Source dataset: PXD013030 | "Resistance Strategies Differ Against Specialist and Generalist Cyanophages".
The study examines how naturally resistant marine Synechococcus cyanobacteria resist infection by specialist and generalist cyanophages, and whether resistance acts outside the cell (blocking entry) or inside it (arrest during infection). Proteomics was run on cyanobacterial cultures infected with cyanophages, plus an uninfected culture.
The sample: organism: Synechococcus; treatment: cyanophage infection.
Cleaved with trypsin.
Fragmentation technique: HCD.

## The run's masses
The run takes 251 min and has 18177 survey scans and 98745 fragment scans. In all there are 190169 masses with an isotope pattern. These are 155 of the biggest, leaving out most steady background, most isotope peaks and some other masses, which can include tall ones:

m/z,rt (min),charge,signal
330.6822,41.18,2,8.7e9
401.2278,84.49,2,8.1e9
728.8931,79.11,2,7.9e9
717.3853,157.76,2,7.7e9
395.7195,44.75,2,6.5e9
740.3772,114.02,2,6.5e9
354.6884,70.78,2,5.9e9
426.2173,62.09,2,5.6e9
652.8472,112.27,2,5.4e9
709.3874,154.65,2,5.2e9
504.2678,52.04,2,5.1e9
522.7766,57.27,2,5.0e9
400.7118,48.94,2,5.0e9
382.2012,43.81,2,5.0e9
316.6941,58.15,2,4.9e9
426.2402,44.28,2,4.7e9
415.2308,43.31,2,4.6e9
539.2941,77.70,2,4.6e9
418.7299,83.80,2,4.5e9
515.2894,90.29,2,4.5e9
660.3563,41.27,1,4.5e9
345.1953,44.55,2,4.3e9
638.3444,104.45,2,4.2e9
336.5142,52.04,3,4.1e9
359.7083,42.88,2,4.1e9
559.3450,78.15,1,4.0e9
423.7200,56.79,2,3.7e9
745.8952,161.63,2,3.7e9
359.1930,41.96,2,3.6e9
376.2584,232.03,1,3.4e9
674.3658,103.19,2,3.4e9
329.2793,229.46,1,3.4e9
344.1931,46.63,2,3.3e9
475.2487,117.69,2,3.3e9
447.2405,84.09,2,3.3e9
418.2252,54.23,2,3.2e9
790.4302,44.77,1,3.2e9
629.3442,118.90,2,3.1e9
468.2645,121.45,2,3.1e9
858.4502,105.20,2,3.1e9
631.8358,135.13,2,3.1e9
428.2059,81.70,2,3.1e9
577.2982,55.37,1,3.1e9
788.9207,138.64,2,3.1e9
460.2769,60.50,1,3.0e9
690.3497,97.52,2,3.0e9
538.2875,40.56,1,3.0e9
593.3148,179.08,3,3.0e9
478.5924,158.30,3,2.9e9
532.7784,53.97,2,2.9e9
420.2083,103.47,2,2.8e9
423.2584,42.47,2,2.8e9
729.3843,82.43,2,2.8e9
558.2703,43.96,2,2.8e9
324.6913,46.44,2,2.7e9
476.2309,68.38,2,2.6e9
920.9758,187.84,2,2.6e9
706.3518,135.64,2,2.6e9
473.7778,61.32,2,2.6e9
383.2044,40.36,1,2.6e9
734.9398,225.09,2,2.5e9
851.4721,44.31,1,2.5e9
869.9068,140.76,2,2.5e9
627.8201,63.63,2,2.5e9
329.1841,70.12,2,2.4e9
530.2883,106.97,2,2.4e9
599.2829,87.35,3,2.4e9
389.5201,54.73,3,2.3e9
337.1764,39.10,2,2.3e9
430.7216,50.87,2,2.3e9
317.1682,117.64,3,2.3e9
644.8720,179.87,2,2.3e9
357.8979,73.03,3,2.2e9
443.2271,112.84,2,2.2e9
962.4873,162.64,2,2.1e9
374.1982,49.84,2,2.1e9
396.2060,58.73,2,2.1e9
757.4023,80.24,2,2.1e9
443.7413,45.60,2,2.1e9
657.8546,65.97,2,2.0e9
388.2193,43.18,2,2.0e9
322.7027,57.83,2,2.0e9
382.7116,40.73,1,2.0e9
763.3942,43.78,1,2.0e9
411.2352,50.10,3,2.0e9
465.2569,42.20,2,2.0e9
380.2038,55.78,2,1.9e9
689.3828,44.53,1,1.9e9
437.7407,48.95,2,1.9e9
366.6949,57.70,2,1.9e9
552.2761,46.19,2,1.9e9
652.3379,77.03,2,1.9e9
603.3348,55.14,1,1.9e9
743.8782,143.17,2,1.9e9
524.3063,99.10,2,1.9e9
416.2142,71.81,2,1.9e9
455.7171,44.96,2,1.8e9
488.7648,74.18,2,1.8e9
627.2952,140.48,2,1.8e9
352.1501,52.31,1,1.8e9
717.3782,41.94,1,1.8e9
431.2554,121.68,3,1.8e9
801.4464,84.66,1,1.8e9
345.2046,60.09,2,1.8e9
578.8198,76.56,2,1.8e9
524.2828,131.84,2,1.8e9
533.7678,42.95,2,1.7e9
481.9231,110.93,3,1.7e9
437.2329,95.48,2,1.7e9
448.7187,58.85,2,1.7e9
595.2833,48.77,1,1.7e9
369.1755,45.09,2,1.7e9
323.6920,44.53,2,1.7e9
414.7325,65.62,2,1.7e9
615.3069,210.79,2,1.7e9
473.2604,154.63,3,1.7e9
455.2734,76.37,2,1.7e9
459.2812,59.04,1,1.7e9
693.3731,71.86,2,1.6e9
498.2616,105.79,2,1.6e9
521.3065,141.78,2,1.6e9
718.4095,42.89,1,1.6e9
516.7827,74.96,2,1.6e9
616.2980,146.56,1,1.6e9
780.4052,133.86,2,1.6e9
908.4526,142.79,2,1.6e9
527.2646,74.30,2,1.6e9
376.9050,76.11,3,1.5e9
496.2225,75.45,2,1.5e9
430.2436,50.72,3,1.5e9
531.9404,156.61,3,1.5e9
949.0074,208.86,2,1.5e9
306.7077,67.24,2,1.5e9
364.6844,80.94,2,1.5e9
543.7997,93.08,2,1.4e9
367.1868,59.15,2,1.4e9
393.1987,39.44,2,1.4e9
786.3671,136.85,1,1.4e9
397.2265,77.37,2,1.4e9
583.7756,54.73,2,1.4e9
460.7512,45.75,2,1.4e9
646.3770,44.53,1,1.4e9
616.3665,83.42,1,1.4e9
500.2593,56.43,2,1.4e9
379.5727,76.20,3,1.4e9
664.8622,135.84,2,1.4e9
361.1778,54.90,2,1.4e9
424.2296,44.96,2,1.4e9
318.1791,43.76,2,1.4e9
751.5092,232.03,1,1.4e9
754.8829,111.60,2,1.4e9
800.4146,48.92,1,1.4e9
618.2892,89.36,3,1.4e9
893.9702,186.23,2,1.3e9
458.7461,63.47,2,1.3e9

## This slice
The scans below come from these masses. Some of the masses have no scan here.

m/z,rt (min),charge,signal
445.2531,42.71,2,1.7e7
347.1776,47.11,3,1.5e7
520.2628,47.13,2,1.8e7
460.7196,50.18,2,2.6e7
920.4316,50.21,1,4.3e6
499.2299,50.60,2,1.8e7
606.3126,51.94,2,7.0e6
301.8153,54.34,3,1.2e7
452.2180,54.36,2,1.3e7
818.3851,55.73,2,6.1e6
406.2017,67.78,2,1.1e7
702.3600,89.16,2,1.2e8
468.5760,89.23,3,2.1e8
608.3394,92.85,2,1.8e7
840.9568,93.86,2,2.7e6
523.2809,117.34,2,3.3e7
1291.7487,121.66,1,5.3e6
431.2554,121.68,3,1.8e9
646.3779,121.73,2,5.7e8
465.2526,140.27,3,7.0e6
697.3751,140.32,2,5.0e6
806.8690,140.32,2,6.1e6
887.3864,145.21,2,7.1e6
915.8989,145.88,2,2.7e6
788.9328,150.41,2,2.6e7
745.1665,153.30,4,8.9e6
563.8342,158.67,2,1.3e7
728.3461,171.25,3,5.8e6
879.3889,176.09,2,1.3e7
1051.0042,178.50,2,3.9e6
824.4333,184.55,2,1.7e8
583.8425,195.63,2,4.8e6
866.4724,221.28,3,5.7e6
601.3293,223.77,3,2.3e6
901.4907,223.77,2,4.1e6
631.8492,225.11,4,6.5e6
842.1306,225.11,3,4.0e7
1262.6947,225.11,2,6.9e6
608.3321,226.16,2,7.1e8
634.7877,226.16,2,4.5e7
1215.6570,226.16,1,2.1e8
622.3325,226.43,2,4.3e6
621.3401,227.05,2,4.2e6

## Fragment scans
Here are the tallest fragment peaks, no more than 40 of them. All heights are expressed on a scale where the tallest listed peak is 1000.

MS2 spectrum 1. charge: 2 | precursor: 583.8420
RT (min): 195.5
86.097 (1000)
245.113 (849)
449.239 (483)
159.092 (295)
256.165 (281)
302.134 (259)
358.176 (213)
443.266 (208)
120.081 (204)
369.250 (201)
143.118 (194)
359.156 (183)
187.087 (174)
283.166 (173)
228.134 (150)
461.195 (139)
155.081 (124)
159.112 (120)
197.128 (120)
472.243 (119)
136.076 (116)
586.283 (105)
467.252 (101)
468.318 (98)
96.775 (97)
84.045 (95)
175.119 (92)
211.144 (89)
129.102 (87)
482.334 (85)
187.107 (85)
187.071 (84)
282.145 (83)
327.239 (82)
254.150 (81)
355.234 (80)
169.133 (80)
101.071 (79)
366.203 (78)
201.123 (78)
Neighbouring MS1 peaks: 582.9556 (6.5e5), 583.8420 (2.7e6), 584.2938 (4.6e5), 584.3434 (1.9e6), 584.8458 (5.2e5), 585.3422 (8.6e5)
Top hit: VGVVLLNLGGPE (0.99)
Fragment annotation: y2 (245.113) | y3 (302.134) | y4 (359.156) | y5 (472.243) | y6 (586.283) | b3 (256.165) | b4 (355.234) | b5 (468.318) | a2 (129.102) | a4 (327.239) | internal GP (155.081) | internal LN (228.134) | internal GVVL (369.250) | imm E-H2O (84.045) | imm L/I (86.097)

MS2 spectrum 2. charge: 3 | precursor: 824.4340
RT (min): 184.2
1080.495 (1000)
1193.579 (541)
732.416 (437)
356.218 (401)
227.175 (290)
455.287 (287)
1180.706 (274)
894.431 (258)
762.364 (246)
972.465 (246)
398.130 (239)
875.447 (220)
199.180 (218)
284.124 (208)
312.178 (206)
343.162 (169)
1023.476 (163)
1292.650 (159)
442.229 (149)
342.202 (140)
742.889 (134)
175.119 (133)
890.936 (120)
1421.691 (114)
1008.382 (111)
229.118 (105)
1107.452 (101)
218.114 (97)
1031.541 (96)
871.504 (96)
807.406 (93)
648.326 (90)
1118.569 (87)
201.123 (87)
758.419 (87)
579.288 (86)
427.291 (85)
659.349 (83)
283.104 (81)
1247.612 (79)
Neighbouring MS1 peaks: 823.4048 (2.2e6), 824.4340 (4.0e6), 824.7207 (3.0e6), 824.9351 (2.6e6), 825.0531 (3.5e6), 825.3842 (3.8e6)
Top hit: no reliable match
Some peaks fit a peptide that may have been co-isolated: LLEVLGESDIQEFR, charge 2, m/z 824.43; its peaks: y1 (175.119) | b2 (227.175) | b3 (356.218) | b4 (455.287) | y4 (579.288) | y7 (894.431) | y8 (1023.476) | y9 (1080.495) | y10 (1193.579) | y11 (1292.650) | y12 (1421.691)

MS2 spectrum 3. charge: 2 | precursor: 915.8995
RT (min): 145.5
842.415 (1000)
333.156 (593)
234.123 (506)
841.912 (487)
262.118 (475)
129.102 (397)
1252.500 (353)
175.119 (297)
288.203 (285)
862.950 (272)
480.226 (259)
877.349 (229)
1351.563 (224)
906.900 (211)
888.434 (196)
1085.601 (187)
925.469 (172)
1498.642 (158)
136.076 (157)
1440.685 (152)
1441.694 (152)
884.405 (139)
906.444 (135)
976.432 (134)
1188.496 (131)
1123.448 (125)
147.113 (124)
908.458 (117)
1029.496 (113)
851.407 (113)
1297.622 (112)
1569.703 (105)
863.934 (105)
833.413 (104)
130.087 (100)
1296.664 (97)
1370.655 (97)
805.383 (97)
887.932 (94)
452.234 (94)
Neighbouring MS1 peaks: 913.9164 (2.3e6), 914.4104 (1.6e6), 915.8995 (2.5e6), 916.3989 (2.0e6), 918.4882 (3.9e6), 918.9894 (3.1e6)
Top hit: [Carbamidomethyl]-GFAFVEM[Oxidation]VNDEDEQK (0.60)
Fragment annotation: y1 (147.113) | y7 (877.349) | y8 (976.432) | y9 (1123.448) | y10 (1252.500) | y11 (1351.563) | y12 (1498.642) | y13 (1569.703) | b2 (262.118) | b3 (333.156) | b4 (480.226) | y1-H2O (129.102) | y1-NH3 (130.087) | y10-CH4SO (1188.496) | a2 (234.123) | precursor-H2O++ (906.900)

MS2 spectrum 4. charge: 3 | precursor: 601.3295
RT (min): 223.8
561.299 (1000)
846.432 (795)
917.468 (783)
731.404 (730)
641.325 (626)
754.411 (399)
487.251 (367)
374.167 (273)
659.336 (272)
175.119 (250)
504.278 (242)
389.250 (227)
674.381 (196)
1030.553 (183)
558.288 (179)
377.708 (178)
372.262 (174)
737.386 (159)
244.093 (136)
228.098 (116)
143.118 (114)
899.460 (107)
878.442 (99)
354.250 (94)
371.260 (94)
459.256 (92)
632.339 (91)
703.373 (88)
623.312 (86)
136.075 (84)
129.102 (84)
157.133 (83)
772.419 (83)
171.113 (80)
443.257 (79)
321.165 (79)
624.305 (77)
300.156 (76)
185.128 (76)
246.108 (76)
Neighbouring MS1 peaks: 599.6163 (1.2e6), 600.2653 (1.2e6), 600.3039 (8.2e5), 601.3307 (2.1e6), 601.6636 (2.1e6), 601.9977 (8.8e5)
Top hit: [Carbamidomethyl]-STAGIATLLADGLGDTIR (0.75)
Fragment annotation: y1 (175.119) | y3 (389.250) | y4 (504.278) | y5 (561.299) | y6 (674.381) | y7 (731.404) | y8 (846.432) | y9 (917.468) | y10 (1030.553) | b2 (246.108) | b4 (374.167) | b5 (487.251) | b6 (558.288) | b7 (659.336) | b8 (772.419) | y9-H2O (899.460) | b2-H2O (228.098) | b7-H2O (641.325) | b8-H2O (754.411) | a5 (459.256) | internal GI-CO (143.118) | internal IA-CO (157.133) | internal GI (171.113) | internal IA (185.128) | internal ADG (244.093) | internal LAD (300.156)

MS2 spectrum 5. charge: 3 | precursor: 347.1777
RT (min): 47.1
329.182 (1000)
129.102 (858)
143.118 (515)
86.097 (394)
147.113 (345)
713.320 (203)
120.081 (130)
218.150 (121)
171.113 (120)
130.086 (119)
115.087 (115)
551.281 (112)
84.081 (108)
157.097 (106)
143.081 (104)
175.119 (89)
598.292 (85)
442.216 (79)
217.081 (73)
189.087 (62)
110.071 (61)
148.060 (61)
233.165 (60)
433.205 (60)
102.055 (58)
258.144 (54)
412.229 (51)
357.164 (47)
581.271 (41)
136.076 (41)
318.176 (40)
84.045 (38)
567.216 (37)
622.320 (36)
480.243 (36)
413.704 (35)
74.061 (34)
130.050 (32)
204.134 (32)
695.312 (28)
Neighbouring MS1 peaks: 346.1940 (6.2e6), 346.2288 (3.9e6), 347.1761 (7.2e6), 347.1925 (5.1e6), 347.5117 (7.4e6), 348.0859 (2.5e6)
Top hit: GVGLDGEHQK (0.99)
Fragment annotation: y1 (147.113) | y1++ (74.061) | y3 (412.229) | y5 (598.292) | y6 (713.320) | y6++ (357.164) | y7++ (413.704) | y8++ (442.216) | b2 (157.097) | y1-NH3 (130.086) | y2-NH3 (258.144) | y5-NH3 (581.271) | y6-H2O (695.312) | a2 (129.102) | internal GL-CO (143.118) | internal GL (171.113) | imm E-H2O (84.045) | imm K-NH3 (84.081) | imm L/I (86.097) | imm E (102.055) | imm H (110.071)

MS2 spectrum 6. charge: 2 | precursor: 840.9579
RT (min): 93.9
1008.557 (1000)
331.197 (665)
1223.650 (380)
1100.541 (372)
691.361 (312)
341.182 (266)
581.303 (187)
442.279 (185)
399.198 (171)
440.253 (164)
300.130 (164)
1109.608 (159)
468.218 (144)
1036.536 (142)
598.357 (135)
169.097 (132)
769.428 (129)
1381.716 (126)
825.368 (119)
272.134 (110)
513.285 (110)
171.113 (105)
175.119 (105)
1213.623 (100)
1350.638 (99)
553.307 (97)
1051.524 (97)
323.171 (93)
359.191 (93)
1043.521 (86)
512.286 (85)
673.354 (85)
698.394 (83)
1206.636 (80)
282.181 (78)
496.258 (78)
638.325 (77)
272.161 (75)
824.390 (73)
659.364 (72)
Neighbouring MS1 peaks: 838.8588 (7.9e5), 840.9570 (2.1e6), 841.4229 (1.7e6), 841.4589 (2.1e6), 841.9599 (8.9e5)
Top hit: AVTSVNTPAAANAAPVAR (0.99)
Fragment annotation: y1 (175.119) | y4 (442.279) | y7 (698.394) | y8 (769.428) | y11 (1008.557) | y12 (1109.608) | y13 (1223.650) | b2 (171.113) | b3 (272.161) | b4 (359.191) | b7 (673.354) | y13-NH3 (1206.636) | b4-H2O (341.182) | b5-H2O (440.253) | a4 (331.197) | internal PA (169.097)

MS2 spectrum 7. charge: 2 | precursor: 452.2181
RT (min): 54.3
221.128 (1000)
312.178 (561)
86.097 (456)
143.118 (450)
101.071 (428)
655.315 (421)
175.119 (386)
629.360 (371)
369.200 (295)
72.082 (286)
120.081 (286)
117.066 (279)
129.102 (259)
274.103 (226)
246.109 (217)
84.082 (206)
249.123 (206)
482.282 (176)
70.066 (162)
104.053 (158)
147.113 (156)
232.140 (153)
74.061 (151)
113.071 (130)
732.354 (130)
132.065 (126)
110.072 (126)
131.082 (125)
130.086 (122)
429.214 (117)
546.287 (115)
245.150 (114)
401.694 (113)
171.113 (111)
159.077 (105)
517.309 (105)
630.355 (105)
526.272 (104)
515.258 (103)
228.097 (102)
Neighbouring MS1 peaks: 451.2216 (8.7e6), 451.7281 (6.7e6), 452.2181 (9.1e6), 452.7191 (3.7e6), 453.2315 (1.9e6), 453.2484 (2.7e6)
Top hit: TFEVDHR (0.99)
Fragment annotation: y1 (175.119) | y2 (312.178) | y4 (526.272) | y5 (655.315) | y6++ (401.694) | b2 (249.123) | a1 (74.061) | a2 (221.128) | imm V (72.082) | imm H (110.072) | imm F (120.081)

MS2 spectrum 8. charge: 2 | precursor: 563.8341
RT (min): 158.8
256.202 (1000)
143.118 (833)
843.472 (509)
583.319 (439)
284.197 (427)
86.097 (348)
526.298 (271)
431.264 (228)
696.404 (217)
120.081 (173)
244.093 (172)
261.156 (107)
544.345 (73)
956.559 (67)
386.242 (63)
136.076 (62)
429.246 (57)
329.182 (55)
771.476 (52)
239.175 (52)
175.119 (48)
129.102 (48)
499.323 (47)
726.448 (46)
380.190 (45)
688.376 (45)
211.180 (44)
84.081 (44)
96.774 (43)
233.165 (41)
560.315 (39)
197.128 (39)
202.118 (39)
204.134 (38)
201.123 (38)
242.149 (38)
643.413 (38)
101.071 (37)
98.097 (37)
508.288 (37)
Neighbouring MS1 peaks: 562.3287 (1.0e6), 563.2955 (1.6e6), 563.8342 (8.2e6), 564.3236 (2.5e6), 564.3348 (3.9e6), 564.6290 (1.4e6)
Top hit: [Carbamidomethyl]-LLFLGPPGAGK (0.85)
Fragment annotation: y2 (204.134) | y5 (429.246) | y6 (526.298) | y7 (583.319) | y8 (696.404) | y9 (843.472) | y10 (956.559) | b2 (284.197) | b3 (431.264) | b4 (544.345) | y1-H2O (129.102) | a1 (143.118) | a2 (256.202) | internal PPGAG (380.190) | imm K-NH3 (84.081) | imm L/I (86.097) | imm F (120.081)

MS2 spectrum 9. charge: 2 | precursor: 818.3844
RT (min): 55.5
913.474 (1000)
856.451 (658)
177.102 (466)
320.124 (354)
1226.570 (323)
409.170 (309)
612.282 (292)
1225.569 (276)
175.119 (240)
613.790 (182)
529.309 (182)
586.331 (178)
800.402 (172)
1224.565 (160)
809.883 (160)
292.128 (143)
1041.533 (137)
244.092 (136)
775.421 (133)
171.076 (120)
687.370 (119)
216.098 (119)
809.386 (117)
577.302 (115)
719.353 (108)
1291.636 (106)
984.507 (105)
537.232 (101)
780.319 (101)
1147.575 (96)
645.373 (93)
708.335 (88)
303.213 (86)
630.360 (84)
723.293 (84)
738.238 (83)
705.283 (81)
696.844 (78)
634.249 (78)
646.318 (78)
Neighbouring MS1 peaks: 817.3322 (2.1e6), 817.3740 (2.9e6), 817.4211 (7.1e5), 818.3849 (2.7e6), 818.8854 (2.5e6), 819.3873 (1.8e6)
Top hit: not identified

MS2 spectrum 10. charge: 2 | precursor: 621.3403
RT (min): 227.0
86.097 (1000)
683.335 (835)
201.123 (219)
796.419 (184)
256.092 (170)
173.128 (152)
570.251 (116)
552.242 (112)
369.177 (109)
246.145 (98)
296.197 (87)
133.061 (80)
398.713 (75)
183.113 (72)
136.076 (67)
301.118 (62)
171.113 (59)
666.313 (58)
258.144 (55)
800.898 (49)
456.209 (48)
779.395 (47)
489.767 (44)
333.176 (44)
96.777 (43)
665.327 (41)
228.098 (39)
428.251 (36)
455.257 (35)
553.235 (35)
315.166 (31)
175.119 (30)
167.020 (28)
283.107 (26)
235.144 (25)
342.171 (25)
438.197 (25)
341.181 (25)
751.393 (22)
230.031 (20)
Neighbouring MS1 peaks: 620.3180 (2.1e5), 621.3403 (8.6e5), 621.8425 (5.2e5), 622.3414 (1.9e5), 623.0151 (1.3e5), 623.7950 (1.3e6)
Top hit: [Delta:H(2)C(2)]-DNLSNLLLSLGG (0.70)
Fragment annotation: y2 (133.061) | y3 (246.145) | y4 (333.176) | b2 (256.092) | b3 (369.177) | b4 (456.209) | b5 (570.251) | b6 (683.335) | b7 (796.419) | y4-H2O (315.166) | y5-H2O (428.251) | b4-H2O (438.197) | b5-H2O (552.242) | b6-H2O (665.327) | b6-NH3 (666.313) | b7-NH3 (779.395) | a2 (228.098) | a3 (341.181) | internal LG (171.113) | internal LS-CO (173.128) | internal LS-H2O (183.113) | internal LS (201.123) | internal SLG (258.144) | imm L/I (86.097)

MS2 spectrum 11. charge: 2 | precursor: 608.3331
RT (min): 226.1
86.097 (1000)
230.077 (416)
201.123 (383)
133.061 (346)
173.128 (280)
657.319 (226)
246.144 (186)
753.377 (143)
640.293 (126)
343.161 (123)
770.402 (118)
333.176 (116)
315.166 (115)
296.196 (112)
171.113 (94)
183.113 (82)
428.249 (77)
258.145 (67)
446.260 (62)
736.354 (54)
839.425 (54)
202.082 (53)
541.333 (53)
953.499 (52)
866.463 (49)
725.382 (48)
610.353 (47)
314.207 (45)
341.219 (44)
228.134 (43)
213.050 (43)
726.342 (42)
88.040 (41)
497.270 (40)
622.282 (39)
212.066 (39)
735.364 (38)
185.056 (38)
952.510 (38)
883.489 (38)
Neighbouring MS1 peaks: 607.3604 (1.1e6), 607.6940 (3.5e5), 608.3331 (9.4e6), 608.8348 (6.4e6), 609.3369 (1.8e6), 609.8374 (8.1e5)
Top hit: DNLSNLLLSLGG (0.99)
Fragment annotation: y2 (133.061) | y3 (246.144) | y4 (333.176) | y5 (446.260) | b2 (230.077) | b3 (343.161) | b6 (657.319) | b7 (770.402) | b8 (883.489) | y3-H2O (228.134) | y5-H2O (428.249) | y6-H2O (541.333) | b2-H2O (212.066) | b2-NH3 (213.050) | b6-NH3 (640.293) | b7-NH3 (753.377) | b8-NH3 (866.463) | b9-H2O (952.510) | b9-NH3 (953.499) | a1 (88.040) | a2 (202.082) | a3 (315.166) | internal LG (171.113) | internal LS-CO (173.128) | internal LS-H2O (183.113) | internal LS (201.123) | internal SLG (258.145) | internal LLS-H2O (296.196) | internal LLS (314.207) | internal NLL (341.219) | imm L/I (86.097)

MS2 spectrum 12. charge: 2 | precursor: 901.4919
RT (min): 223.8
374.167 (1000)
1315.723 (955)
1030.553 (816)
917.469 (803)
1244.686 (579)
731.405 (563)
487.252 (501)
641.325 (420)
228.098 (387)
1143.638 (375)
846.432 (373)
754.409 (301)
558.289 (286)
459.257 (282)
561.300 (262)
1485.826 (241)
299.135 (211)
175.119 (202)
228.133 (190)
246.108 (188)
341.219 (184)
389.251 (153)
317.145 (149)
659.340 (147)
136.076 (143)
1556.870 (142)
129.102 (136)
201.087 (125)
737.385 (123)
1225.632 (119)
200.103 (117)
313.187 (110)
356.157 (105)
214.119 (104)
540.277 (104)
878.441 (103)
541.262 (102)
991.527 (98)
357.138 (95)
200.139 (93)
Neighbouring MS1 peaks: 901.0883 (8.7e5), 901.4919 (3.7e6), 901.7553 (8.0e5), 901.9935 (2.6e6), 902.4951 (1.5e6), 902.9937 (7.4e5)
Top hit: [Carbamidomethyl]-STAGIATLLADGLGDTIR (0.35)
Fragment annotation: y1 (175.119) | y3 (389.251) | y5 (561.300) | y7 (731.405) | y8 (846.432) | y9 (917.469) | y10 (1030.553) | y11 (1143.638) | y12 (1244.686) | y13 (1315.723) | y15 (1485.826) | y16 (1556.870) | b2 (246.108) | b3 (317.145) | b4 (374.167) | b5 (487.252) | b6 (558.289) | b7 (659.340) | b2-H2O (228.098) | b3-H2O (299.135) | b4-H2O (356.157) | b6-H2O (540.277) | b7-H2O (641.325) | b8-H2O (754.409) | a5 (459.257) | internal GLG (228.133) | internal AGIA (313.187)

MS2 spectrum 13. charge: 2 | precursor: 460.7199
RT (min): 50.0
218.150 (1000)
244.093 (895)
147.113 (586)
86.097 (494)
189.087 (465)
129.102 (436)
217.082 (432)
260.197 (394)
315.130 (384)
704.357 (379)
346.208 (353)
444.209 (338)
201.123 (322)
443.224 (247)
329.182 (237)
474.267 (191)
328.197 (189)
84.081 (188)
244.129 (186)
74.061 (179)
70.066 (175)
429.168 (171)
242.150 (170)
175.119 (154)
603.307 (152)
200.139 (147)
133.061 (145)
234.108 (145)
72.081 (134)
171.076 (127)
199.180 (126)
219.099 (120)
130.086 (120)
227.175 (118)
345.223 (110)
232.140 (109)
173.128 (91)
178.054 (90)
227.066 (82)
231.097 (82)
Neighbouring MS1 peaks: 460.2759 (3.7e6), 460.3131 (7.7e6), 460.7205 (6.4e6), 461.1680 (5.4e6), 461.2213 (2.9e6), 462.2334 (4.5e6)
Top hit: SETEEIGR (0.99)
Fragment annotation: y1 (175.119) | y2 (232.140) | y3 (345.223) | y4 (474.267) | y5 (603.307) | y6 (704.357) | b2 (217.082) | y3-NH3 (328.197) | a2 (189.087) | imm T (74.061) | imm L/I (86.097)

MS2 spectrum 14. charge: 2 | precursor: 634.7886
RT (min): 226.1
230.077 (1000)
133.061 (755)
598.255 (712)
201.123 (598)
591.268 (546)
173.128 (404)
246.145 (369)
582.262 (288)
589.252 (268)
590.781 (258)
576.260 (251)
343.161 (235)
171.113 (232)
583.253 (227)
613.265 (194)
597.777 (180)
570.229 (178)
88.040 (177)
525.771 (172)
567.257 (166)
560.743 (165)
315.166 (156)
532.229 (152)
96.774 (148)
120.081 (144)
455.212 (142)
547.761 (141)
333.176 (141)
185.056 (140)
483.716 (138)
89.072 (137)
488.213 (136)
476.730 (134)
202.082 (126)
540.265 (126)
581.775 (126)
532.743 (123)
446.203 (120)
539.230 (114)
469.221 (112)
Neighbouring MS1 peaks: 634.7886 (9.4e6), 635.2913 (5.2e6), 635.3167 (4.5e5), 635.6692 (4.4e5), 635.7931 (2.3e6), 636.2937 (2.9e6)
Top hit: not identified

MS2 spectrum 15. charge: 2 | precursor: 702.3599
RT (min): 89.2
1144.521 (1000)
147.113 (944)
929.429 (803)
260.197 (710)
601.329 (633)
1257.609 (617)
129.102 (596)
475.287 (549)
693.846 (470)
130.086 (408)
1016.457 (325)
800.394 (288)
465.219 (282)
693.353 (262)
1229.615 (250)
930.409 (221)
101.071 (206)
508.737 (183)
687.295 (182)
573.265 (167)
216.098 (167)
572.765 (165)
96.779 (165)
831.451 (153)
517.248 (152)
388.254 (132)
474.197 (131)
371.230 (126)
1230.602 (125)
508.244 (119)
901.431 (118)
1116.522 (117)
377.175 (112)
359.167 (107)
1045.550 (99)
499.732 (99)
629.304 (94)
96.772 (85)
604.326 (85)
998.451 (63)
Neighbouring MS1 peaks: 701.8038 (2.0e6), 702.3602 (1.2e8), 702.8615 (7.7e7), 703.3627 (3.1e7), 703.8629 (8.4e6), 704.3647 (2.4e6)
Top hit: SDRDVNLESQLK (0.99)
Fragment annotation: y1 (147.113) | y2 (260.197) | y3 (388.254) | y4 (475.287) | y5 (604.326) | y7 (831.451) | y9 (1045.550) | y10++ (601.329) | b3 (359.167) | b4 (474.197) | b5 (573.265) | b6 (687.295) | b7 (800.394) | b8 (929.429) | b8++ (465.219) | b9 (1016.457) | b9++ (508.737) | b10 (1144.521) | b10++ (572.765) | b11 (1257.609) | b11++ (629.304) | y1-H2O (129.102) | y1-NH3 (130.086) | y3-NH3 (371.230) | b9-H2O (998.451) | b9-H2O++ (499.732) | a8 (901.431) | a10 (1116.522) | a11 (1229.615) | precursor-H2O++ (693.353) | precursor-NH3++ (693.846) | internal SQ (216.098) | imm Q (101.071)

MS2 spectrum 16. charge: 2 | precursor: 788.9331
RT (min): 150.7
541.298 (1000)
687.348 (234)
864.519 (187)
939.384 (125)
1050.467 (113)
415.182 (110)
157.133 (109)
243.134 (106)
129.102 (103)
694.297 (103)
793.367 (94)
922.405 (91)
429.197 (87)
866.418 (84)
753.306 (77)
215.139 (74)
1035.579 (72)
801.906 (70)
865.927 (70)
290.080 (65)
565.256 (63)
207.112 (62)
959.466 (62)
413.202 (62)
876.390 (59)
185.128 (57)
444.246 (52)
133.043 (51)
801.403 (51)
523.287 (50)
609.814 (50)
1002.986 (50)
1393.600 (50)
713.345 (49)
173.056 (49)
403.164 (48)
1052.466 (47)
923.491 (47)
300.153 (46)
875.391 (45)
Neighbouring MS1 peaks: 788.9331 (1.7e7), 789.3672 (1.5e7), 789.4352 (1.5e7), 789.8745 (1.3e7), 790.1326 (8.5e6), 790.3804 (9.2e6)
Top hit: LEEGGNLAYKIQ[Deamidated]LK (0.45)
Fragment annotation: y7 (864.519) | b2 (243.134) | b4 (429.197) | b7 (713.345) | y1-H2O (129.102) | a2 (215.139)

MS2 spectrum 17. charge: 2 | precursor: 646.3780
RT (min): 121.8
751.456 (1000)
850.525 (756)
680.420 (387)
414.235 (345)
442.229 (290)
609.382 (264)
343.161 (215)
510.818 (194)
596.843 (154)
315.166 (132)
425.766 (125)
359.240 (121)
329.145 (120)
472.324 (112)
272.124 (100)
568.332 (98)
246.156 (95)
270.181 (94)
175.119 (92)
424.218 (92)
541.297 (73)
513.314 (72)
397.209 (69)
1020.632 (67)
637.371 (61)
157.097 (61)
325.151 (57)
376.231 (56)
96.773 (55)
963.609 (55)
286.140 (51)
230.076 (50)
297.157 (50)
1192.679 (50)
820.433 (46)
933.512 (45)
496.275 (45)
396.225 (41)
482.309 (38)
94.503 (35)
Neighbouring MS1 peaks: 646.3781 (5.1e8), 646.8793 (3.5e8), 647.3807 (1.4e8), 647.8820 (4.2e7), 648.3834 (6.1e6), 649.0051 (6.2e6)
Top hit: VGDGLVAAHIIAR (0.99)
Fragment annotation: y1 (175.119) | y2 (246.156) | y3 (359.240) | y4 (472.324) | y5 (609.382) | y6 (680.420) | y7 (751.456) | y7++ (376.231) | y8 (850.525) | y8++ (425.766) | y9 (963.609) | y9++ (482.309) | y10 (1020.632) | y10++ (510.818) | y11++ (568.332) | y12 (1192.679) | y12++ (596.843) | b2 (157.097) | b3 (272.124) | b4 (329.145) | b5 (442.229) | b6 (541.297) | b9 (820.433) | b10 (933.512) | b5-H2O (424.218) | a5 (414.235) | precursor-H2O++ (637.371) | internal GDG (230.076) | internal GLV (270.181) | internal DGL (286.140) | internal GDGL (343.161)

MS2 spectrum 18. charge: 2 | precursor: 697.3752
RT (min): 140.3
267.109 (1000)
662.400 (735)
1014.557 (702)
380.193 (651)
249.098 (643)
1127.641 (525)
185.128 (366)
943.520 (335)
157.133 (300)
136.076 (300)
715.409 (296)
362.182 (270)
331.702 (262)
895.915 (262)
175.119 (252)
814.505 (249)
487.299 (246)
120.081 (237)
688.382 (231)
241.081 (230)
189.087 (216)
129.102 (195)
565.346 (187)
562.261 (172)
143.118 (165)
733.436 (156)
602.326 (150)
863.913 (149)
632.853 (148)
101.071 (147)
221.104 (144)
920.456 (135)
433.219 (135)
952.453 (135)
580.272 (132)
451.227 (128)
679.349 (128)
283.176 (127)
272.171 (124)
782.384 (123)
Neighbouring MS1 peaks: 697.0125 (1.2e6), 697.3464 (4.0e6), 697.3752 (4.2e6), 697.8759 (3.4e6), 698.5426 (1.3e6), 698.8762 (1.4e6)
Top hit: EHLAEVLDVVNR (0.99)
Fragment annotation: y1 (175.119) | y4 (487.299) | y5 (602.326) | y6 (715.409) | y8 (943.520) | y9 (1014.557) | y10 (1127.641) | y11++ (632.853) | b2 (267.109) | b3 (380.193) | b4 (451.227) | b5 (580.272) | b2-H2O (249.098) | b3-H2O (362.182) | b4-H2O (433.219) | b5-H2O (562.261) | internal LA-CO (157.133) | internal LA (185.128)

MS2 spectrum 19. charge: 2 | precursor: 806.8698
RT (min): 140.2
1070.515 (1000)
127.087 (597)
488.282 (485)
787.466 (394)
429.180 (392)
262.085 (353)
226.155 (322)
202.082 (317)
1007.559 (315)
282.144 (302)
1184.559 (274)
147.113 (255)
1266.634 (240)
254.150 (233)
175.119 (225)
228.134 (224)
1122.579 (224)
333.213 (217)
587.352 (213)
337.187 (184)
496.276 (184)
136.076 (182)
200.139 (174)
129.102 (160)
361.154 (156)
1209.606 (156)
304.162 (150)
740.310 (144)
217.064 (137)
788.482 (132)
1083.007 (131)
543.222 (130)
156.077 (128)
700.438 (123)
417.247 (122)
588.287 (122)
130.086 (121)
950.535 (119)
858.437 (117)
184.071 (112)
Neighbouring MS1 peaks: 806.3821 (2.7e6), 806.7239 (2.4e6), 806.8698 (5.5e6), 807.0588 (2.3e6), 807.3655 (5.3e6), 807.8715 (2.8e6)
Top hit: [Gln->pyro-Glu]-QAVM[Oxidation]NPDNTFYSVK (0.99)
Fragment annotation: y1 (147.113) | y3 (333.213) | y4 (496.276) | y7 (858.437) | y9 (1070.515) | y10 (1184.559) | b3 (282.144) | b4 (429.180) | b5 (543.222) | y1-H2O (129.102) | y1-NH3 (130.086) | a3 (254.150) | internal VM[Oxidation]N (361.154) | imm Y (136.076)

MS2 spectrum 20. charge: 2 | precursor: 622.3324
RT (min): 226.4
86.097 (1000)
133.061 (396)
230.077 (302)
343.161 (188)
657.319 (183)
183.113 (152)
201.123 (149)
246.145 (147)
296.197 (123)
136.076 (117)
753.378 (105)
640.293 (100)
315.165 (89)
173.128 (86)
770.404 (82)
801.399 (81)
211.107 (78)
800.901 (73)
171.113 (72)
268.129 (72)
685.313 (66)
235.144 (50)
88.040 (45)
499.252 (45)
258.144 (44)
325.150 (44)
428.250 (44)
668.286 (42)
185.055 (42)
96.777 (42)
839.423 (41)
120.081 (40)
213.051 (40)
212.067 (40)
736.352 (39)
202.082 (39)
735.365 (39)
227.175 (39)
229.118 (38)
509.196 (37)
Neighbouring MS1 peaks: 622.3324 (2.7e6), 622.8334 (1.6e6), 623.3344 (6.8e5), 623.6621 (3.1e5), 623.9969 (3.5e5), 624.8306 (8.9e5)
Against scan 11, the neutral mass is about 28.00 Da heavier. Recurring here: scan 11's b2, b3, b6, b7, y2 and y3.
Top hit: DNLSNLLLS[Formyl]LGG (0.80)
Fragment annotation: y2 (133.061) | y3 (246.145) | b2 (230.077) | b3 (343.161) | b6 (657.319) | b7 (770.404) | b2-H2O (212.067) | b2-NH3 (213.051) | b3-H2O (325.150) | b6-NH3 (640.293) | b7-NH3 (753.378) | a1 (88.040) | a2 (202.082) | a3 (315.165) | internal LG (171.113) | internal LS-CO (173.128) | internal LS-H2O (183.113) | internal LS (201.123) | internal LS[Formyl]-H2O (211.107) | internal LL (227.175) | internal LS[Formyl] (229.118) | internal LSNL (428.250) | imm L/I (86.097)

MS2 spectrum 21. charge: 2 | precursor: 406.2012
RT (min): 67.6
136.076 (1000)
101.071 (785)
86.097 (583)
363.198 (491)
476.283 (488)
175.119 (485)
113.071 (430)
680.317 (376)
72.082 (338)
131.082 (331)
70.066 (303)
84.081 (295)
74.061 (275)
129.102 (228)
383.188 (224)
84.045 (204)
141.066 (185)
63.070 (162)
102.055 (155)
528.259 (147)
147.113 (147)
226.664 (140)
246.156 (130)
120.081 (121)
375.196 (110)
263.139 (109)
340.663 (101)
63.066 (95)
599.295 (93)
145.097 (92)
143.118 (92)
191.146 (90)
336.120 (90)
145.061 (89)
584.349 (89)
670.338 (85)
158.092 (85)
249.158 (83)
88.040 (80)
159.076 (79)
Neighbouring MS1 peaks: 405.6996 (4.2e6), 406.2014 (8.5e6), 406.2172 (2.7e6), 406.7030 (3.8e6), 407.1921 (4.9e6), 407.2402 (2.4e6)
Top hit: DGYLSTR (0.75)
Fragment annotation: y1 (175.119) | y3 (363.198) | y4 (476.283) | b3 (336.120) | y1-NH3 (158.092) | a1 (88.040) | a2 (145.061) | imm T (74.061) | imm L/I (86.097) | imm Y (136.076)

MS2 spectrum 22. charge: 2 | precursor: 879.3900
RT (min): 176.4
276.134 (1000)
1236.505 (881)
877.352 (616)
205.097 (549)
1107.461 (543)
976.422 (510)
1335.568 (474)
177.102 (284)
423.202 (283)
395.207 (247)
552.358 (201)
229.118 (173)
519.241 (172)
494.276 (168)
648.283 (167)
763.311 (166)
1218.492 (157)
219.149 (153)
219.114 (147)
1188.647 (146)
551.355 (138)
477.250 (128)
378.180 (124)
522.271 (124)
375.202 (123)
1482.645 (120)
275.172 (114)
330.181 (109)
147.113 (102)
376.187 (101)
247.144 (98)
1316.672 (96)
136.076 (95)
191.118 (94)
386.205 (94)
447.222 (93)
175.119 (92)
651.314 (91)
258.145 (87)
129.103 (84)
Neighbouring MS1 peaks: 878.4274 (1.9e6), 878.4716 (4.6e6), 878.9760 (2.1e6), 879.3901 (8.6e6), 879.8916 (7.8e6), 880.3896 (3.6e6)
Top hit: GFAFVEMVNDEDEQK (0.99)
Fragment annotation: y1 (147.113) | y2 (275.172) | y4 (519.241) | y5 (648.283) | y6 (763.311) | y7 (877.352) | y8 (976.422) | y9 (1107.461) | y10 (1236.505) | y11 (1335.568) | y12 (1482.645) | b2 (205.097) | b3 (276.134) | b4 (423.202) | b5 (522.271) | b6 (651.314) | y1-H2O (129.103) | y2-NH3 (258.145) | y3-H2O (386.205) | y10-H2O (1218.492) | a2 (177.102) | a4 (395.207) | a5 (494.276) | internal FA-CO (191.118) | internal FA (219.114) | internal FV-CO (219.149) | internal VE (229.118) | internal FV (247.144) | internal FVE (376.187) | internal AFVE (447.222)

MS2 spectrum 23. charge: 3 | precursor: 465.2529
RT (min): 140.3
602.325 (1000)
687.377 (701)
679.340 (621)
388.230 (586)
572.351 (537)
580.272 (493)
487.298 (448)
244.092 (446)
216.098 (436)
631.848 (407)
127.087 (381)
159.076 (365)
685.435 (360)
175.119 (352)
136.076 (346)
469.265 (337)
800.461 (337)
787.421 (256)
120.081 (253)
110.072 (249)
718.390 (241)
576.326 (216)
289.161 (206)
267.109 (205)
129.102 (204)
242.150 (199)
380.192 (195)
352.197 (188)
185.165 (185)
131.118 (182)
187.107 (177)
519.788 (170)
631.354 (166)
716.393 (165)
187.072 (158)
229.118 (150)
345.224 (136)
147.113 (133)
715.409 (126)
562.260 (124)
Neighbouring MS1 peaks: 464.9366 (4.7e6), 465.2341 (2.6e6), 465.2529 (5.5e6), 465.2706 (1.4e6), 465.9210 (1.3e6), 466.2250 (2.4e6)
Same neutral mass as scan 18, at another charge and at about the same time. The peaks in common include that scan's b2, b3, b5, y1, y4, y5 and y6.
Top hit: EHLAEVLDVVNR (0.99)
Fragment annotation: y1 (175.119) | y2 (289.161) | y3 (388.230) | y4 (487.298) | y5 (602.325) | y6 (715.409) | b2 (267.109) | b3 (380.192) | b5 (580.272) | b6 (679.340) | b5-H2O (562.260) | a3 (352.197) | imm H (110.072)

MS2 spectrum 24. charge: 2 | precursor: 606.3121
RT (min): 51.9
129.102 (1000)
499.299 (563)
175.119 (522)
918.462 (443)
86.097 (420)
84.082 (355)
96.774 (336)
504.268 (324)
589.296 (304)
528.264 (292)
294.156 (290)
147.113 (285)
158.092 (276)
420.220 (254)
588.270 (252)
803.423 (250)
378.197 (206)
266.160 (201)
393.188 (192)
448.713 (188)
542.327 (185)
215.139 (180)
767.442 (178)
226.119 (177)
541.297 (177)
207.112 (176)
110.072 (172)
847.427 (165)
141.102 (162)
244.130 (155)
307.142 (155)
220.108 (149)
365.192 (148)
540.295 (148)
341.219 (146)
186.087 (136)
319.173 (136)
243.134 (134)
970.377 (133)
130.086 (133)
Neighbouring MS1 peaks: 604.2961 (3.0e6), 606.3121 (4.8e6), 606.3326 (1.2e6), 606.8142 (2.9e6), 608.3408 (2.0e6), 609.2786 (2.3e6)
Top hit: [Carbamidomethyl]-VHAVNVTDGSR (0.80)
Fragment annotation: y1 (175.119) | y3 (319.173) | y8 (847.427) | y9 (918.462) | y10++ (528.264) | b2 (294.156) | b3 (365.192) | y1-NH3 (158.092) | a1 (129.102) | a2 (266.160) | imm H (110.072)

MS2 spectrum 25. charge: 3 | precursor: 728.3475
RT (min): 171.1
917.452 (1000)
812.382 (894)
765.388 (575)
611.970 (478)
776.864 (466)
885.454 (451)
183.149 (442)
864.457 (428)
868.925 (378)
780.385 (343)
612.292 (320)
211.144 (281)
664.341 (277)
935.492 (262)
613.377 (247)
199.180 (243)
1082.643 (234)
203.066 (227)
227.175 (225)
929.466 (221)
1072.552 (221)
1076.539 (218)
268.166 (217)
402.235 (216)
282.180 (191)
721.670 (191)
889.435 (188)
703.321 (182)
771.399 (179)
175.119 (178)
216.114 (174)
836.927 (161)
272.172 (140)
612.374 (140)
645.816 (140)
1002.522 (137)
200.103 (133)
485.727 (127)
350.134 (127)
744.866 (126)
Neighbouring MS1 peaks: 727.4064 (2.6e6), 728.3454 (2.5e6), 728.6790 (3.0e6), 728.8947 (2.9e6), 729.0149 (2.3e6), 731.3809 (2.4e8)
Top hit: SDFPLAFDAM[Oxidation]HAVTGPYATR (0.99)
Fragment annotation: y1 (175.119) | y6 (664.341) | y7 (765.388) | y8 (864.457) | y9 (935.492) | y10 (1072.552) | y12++ (645.816) | y14++ (776.864) | y15++ (812.382) | y16++ (868.925) | y17++ (917.452) | y17+++ (611.970) | b2 (203.066) | b3 (350.134) | y14-CH4SO++ (744.866) | y15-CH4SO++ (780.385) | y16-CH4SO++ (836.927) | y17-CH4SO++ (885.454) | internal PL-CO (183.149) | internal PL (211.144) | internal PLA (282.180)

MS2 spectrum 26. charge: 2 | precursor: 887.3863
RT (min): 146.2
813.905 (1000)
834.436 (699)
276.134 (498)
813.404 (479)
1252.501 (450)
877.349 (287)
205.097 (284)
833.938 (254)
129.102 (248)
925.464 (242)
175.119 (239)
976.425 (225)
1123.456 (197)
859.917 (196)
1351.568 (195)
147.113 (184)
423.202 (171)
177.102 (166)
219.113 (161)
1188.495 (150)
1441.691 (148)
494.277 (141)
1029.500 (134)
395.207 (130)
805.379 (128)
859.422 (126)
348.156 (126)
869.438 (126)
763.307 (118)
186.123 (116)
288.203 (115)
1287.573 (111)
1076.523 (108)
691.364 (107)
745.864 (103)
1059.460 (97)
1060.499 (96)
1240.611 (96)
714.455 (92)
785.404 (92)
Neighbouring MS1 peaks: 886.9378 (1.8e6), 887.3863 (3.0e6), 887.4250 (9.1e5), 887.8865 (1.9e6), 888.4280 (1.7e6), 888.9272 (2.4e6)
Against scan 22, the neutral mass is about 15.99 Da heavier. Shared peaks include that scan's b2, b3, b4, y1, y6, y7 and y8. Shifted by that mass: that scan's y9 to 1123.456, y10 to 1252.501, y11 to 1351.568.
Top hit: GFAFVEM[Oxidation]VNDEDEQK (0.99)
Fragment annotation: y1 (147.113) | y6 (763.307) | y7 (877.349) | y8 (976.425) | y9 (1123.456) | y10 (1252.501) | y11 (1351.568) | b2 (205.097) | b3 (276.134) | b4 (423.202) | y1-H2O (129.102) | y9-CH4SO (1059.460) | y10-CH4SO (1188.495) | y11-CH4SO (1287.573) | a2 (177.102) | a4 (395.207)

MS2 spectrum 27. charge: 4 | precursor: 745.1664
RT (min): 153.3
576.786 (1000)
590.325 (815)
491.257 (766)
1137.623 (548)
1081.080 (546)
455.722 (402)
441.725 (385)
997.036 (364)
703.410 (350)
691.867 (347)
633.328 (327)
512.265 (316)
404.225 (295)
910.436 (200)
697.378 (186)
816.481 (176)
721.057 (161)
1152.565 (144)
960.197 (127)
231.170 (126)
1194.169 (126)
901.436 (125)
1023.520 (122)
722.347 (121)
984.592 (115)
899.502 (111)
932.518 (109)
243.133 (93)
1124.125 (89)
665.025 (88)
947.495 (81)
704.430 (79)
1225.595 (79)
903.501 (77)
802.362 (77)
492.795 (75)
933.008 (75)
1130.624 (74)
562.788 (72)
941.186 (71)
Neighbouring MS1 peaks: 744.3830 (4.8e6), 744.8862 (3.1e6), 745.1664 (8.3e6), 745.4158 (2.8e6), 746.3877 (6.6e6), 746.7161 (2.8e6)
Top hit: VGDGLVAAHIIARPHQEVEPALIVSGATR via the M+1 peak (0.90)
Fragment annotation: y4 (404.225) | y5 (491.257) | y6 (590.325) | y7 (703.410) | y10 (984.592) | y10++ (492.795) | b18++ (932.518) | b19++ (997.036) | b19+++ (665.025) | b20+++ (697.378) | b21++ (1081.080) | b21+++ (721.057) | b22++ (1137.623) | b23++ (1194.169)

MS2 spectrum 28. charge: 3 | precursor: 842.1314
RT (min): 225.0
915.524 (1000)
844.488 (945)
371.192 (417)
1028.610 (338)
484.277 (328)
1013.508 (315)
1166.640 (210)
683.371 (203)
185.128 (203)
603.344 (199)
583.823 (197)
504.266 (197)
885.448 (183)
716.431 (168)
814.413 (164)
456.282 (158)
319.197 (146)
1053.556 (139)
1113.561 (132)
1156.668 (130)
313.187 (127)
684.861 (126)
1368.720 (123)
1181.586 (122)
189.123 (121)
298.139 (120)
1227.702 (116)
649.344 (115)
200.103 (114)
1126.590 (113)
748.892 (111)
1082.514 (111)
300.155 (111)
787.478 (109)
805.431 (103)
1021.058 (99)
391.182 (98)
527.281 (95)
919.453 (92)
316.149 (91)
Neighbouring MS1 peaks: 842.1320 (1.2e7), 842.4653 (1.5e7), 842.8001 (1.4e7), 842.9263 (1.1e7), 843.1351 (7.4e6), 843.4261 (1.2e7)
Top hit: AIADLPSKEQLMAQIAGAINAVATK (0.99)
Fragment annotation: y3 (319.197) | y6 (603.344) | y7 (716.431) | y9 (844.488) | y10 (915.524) | y11 (1028.610) | y12 (1156.668) | y13 (1227.702) | y20++ (1021.058) | b2 (185.128) | b4 (371.192) | b5 (484.277) | b10 (1053.556) | b10++ (527.281) | b11 (1166.640) | b11++ (583.823) | b12++ (649.344) | b13 (1368.720) | b13++ (684.861) | b14++ (748.892) | b15++ (805.431) | y22-NH3++ (1126.590) | a5 (456.282) | internal AQ (200.103) | internal IAD (300.155) | internal PSK (313.187) | internal PSKEQL (683.371)

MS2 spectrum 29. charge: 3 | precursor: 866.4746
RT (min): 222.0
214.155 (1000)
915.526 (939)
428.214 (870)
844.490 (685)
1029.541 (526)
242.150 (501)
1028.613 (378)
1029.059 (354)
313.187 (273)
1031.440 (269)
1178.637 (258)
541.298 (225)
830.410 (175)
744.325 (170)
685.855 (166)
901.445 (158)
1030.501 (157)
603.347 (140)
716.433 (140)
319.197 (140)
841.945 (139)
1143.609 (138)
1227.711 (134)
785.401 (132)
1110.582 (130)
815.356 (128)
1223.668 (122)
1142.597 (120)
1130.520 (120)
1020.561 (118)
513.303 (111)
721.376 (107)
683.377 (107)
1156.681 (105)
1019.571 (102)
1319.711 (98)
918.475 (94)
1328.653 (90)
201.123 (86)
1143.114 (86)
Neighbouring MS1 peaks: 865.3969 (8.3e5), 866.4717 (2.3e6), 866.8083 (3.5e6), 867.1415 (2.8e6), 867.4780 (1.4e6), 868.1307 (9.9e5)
Relative to scan 28, the neutral mass is about 73.03 Da heavier. The peaks in common include scan 28's y3, y6, y7, y9, y10, y11, y12 and y13. Moved by the same mass, divided by the ion's charge: that scan's b12++ to 685.855, b13++ to 721.376, b14++ to 785.401, b15++ to 841.945.
Top hit: [Carbamidomethyl]-AIADLPSKEQLM[Oxidation]AQIAGAINAVATK (0.50)
Fragment annotation: y3 (319.197) | y6 (603.347) | y7 (716.433) | y9 (844.490) | y10 (915.526) | y11 (1028.613) | y12 (1156.681) | y13 (1227.711) | y20++ (1029.059) | y22++ (1143.114) | y23++ (1178.637) | b2 (242.150) | b3 (313.187) | b4 (428.214) | b5 (541.298) | b10 (1110.582) | b11 (1223.668) | b12++ (685.855) | b13++ (721.376) | b14++ (785.401) | b15++ (841.945) | y4-NH3++ (201.123) | a2 (214.155) | a5 (513.303) | internal PSKEQL (683.377) | y22++ isotope (1143.609)

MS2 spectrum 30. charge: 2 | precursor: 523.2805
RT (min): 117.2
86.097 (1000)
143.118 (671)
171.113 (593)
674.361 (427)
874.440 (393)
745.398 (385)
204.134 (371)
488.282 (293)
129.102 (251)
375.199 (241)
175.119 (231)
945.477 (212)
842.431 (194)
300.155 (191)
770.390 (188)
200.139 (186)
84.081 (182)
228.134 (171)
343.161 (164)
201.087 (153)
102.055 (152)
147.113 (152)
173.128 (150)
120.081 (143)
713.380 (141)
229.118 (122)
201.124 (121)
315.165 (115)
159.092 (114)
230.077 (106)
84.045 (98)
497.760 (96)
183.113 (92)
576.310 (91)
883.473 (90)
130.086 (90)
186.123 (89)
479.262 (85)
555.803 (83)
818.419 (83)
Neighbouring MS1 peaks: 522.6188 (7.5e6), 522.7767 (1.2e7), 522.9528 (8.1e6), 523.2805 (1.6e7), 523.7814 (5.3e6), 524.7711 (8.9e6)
Top hit: VAEAWLAER via the M+1 peak (0.90)
Fragment annotation: y1 (175.119) | y3 (375.199) | y4 (488.282) | y5 (674.361) | y6 (745.398) | y7 (874.440) | y8 (945.477) | b2 (171.113) | b3 (300.155) | a2 (143.118) | internal AE (201.087) | imm E-H2O (84.045) | imm L/I (86.097) | imm E (102.055) | imm W (159.092)

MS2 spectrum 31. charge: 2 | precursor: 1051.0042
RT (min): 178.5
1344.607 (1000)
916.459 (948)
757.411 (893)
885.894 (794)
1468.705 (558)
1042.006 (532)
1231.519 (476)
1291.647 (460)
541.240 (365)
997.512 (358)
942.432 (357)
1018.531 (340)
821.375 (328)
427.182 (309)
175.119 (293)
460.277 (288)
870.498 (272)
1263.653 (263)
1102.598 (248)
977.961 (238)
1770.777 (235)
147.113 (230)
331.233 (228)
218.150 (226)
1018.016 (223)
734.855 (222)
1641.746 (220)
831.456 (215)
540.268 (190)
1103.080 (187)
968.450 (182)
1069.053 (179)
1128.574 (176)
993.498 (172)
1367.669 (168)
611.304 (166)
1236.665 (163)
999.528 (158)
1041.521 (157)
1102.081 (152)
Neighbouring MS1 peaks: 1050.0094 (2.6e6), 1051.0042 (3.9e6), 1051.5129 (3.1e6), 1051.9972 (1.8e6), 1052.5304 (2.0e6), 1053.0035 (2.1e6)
Top hit: PGDGEDRDLFELPAEELAK (0.90)
Fragment annotation: y1 (147.113) | y2 (218.150) | y3 (331.233) | y4 (460.277) | y7 (757.411) | y8 (870.498) | y9 (999.528) | y16++ (916.459) | b11 (1231.519) | b12 (1344.607) | b15 (1641.746) | b15++ (821.375) | b16 (1770.777) | b16++ (885.894) | b17++ (942.432) | b18++ (977.961) | precursor-H2O++ (1042.006) | internal PAEE (427.182) | internal PAEEL (540.268) | internal PAEELA (611.304)

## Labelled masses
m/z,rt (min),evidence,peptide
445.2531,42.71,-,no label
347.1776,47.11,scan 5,GVGLDGEHQK
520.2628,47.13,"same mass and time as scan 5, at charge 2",GVGLDGEHQK
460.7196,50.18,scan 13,SETEEIGR
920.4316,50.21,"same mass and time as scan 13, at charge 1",SETEEIGR
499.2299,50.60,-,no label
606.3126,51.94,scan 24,[Carbamidomethyl]-VHAVNVTDGSR (uncertain)
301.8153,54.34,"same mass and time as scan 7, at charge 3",TFEVDHR
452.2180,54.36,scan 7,TFEVDHR
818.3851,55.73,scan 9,no label
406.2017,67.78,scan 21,DGYLSTR (uncertain)
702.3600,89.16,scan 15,SDRDVNLESQLK
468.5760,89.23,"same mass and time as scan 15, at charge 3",SDRDVNLESQLK
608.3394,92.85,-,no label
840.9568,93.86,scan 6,AVTSVNTPAAANAAPVAR
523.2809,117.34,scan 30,VAEAWLAER via the M+1 peak
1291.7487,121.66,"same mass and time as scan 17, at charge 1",VGDGLVAAHIIAR
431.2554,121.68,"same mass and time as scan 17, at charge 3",VGDGLVAAHIIAR
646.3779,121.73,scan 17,VGDGLVAAHIIAR
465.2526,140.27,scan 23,EHLAEVLDVVNR
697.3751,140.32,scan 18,EHLAEVLDVVNR
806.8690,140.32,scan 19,[Gln->pyro-Glu]-QAVM[Oxidation]NPDNTFYSVK
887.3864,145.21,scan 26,GFAFVEM[Oxidation]VNDEDEQK
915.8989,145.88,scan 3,[Carbamidomethyl]-GFAFVEM[Oxidation]VNDEDEQK (uncertain)
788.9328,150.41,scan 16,LEEGGNLAYKIQ[Deamidated]LK (only a guess)
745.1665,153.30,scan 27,VGDGLVAAHIIARPHQEVEPALIVSGATR via the M+1 peak
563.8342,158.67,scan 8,[Carbamidomethyl]-LLFLGPPGAGK
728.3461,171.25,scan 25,SDFPLAFDAM[Oxidation]HAVTGPYATR
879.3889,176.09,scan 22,GFAFVEMVNDEDEQK
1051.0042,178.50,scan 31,PGDGEDRDLFELPAEELAK
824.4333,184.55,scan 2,no label
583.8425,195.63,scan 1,VGVVLLNLGGPE
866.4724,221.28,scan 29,[Carbamidomethyl]-AIADLPSKEQLM[Oxidation]AQIAGAINAVATK (uncertain)
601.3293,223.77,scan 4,[Carbamidomethyl]-STAGIATLLADGLGDTIR (uncertain)
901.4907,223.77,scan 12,[Carbamidomethyl]-STAGIATLLADGLGDTIR (only a guess)
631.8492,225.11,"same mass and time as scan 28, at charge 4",AIADLPSKEQLMAQIAGAINAVATK
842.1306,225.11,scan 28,AIADLPSKEQLMAQIAGAINAVATK
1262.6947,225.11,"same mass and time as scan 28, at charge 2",AIADLPSKEQLMAQIAGAINAVATK
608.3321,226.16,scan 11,DNLSNLLLSLGG
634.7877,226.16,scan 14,no label
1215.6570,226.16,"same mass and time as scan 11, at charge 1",DNLSNLLLSLGG
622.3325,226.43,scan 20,DNLSNLLLS[Formyl]LGG (uncertain)
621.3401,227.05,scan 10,[Delta:H(2)C(2)]-DNLSNLLLSLGG (uncertain)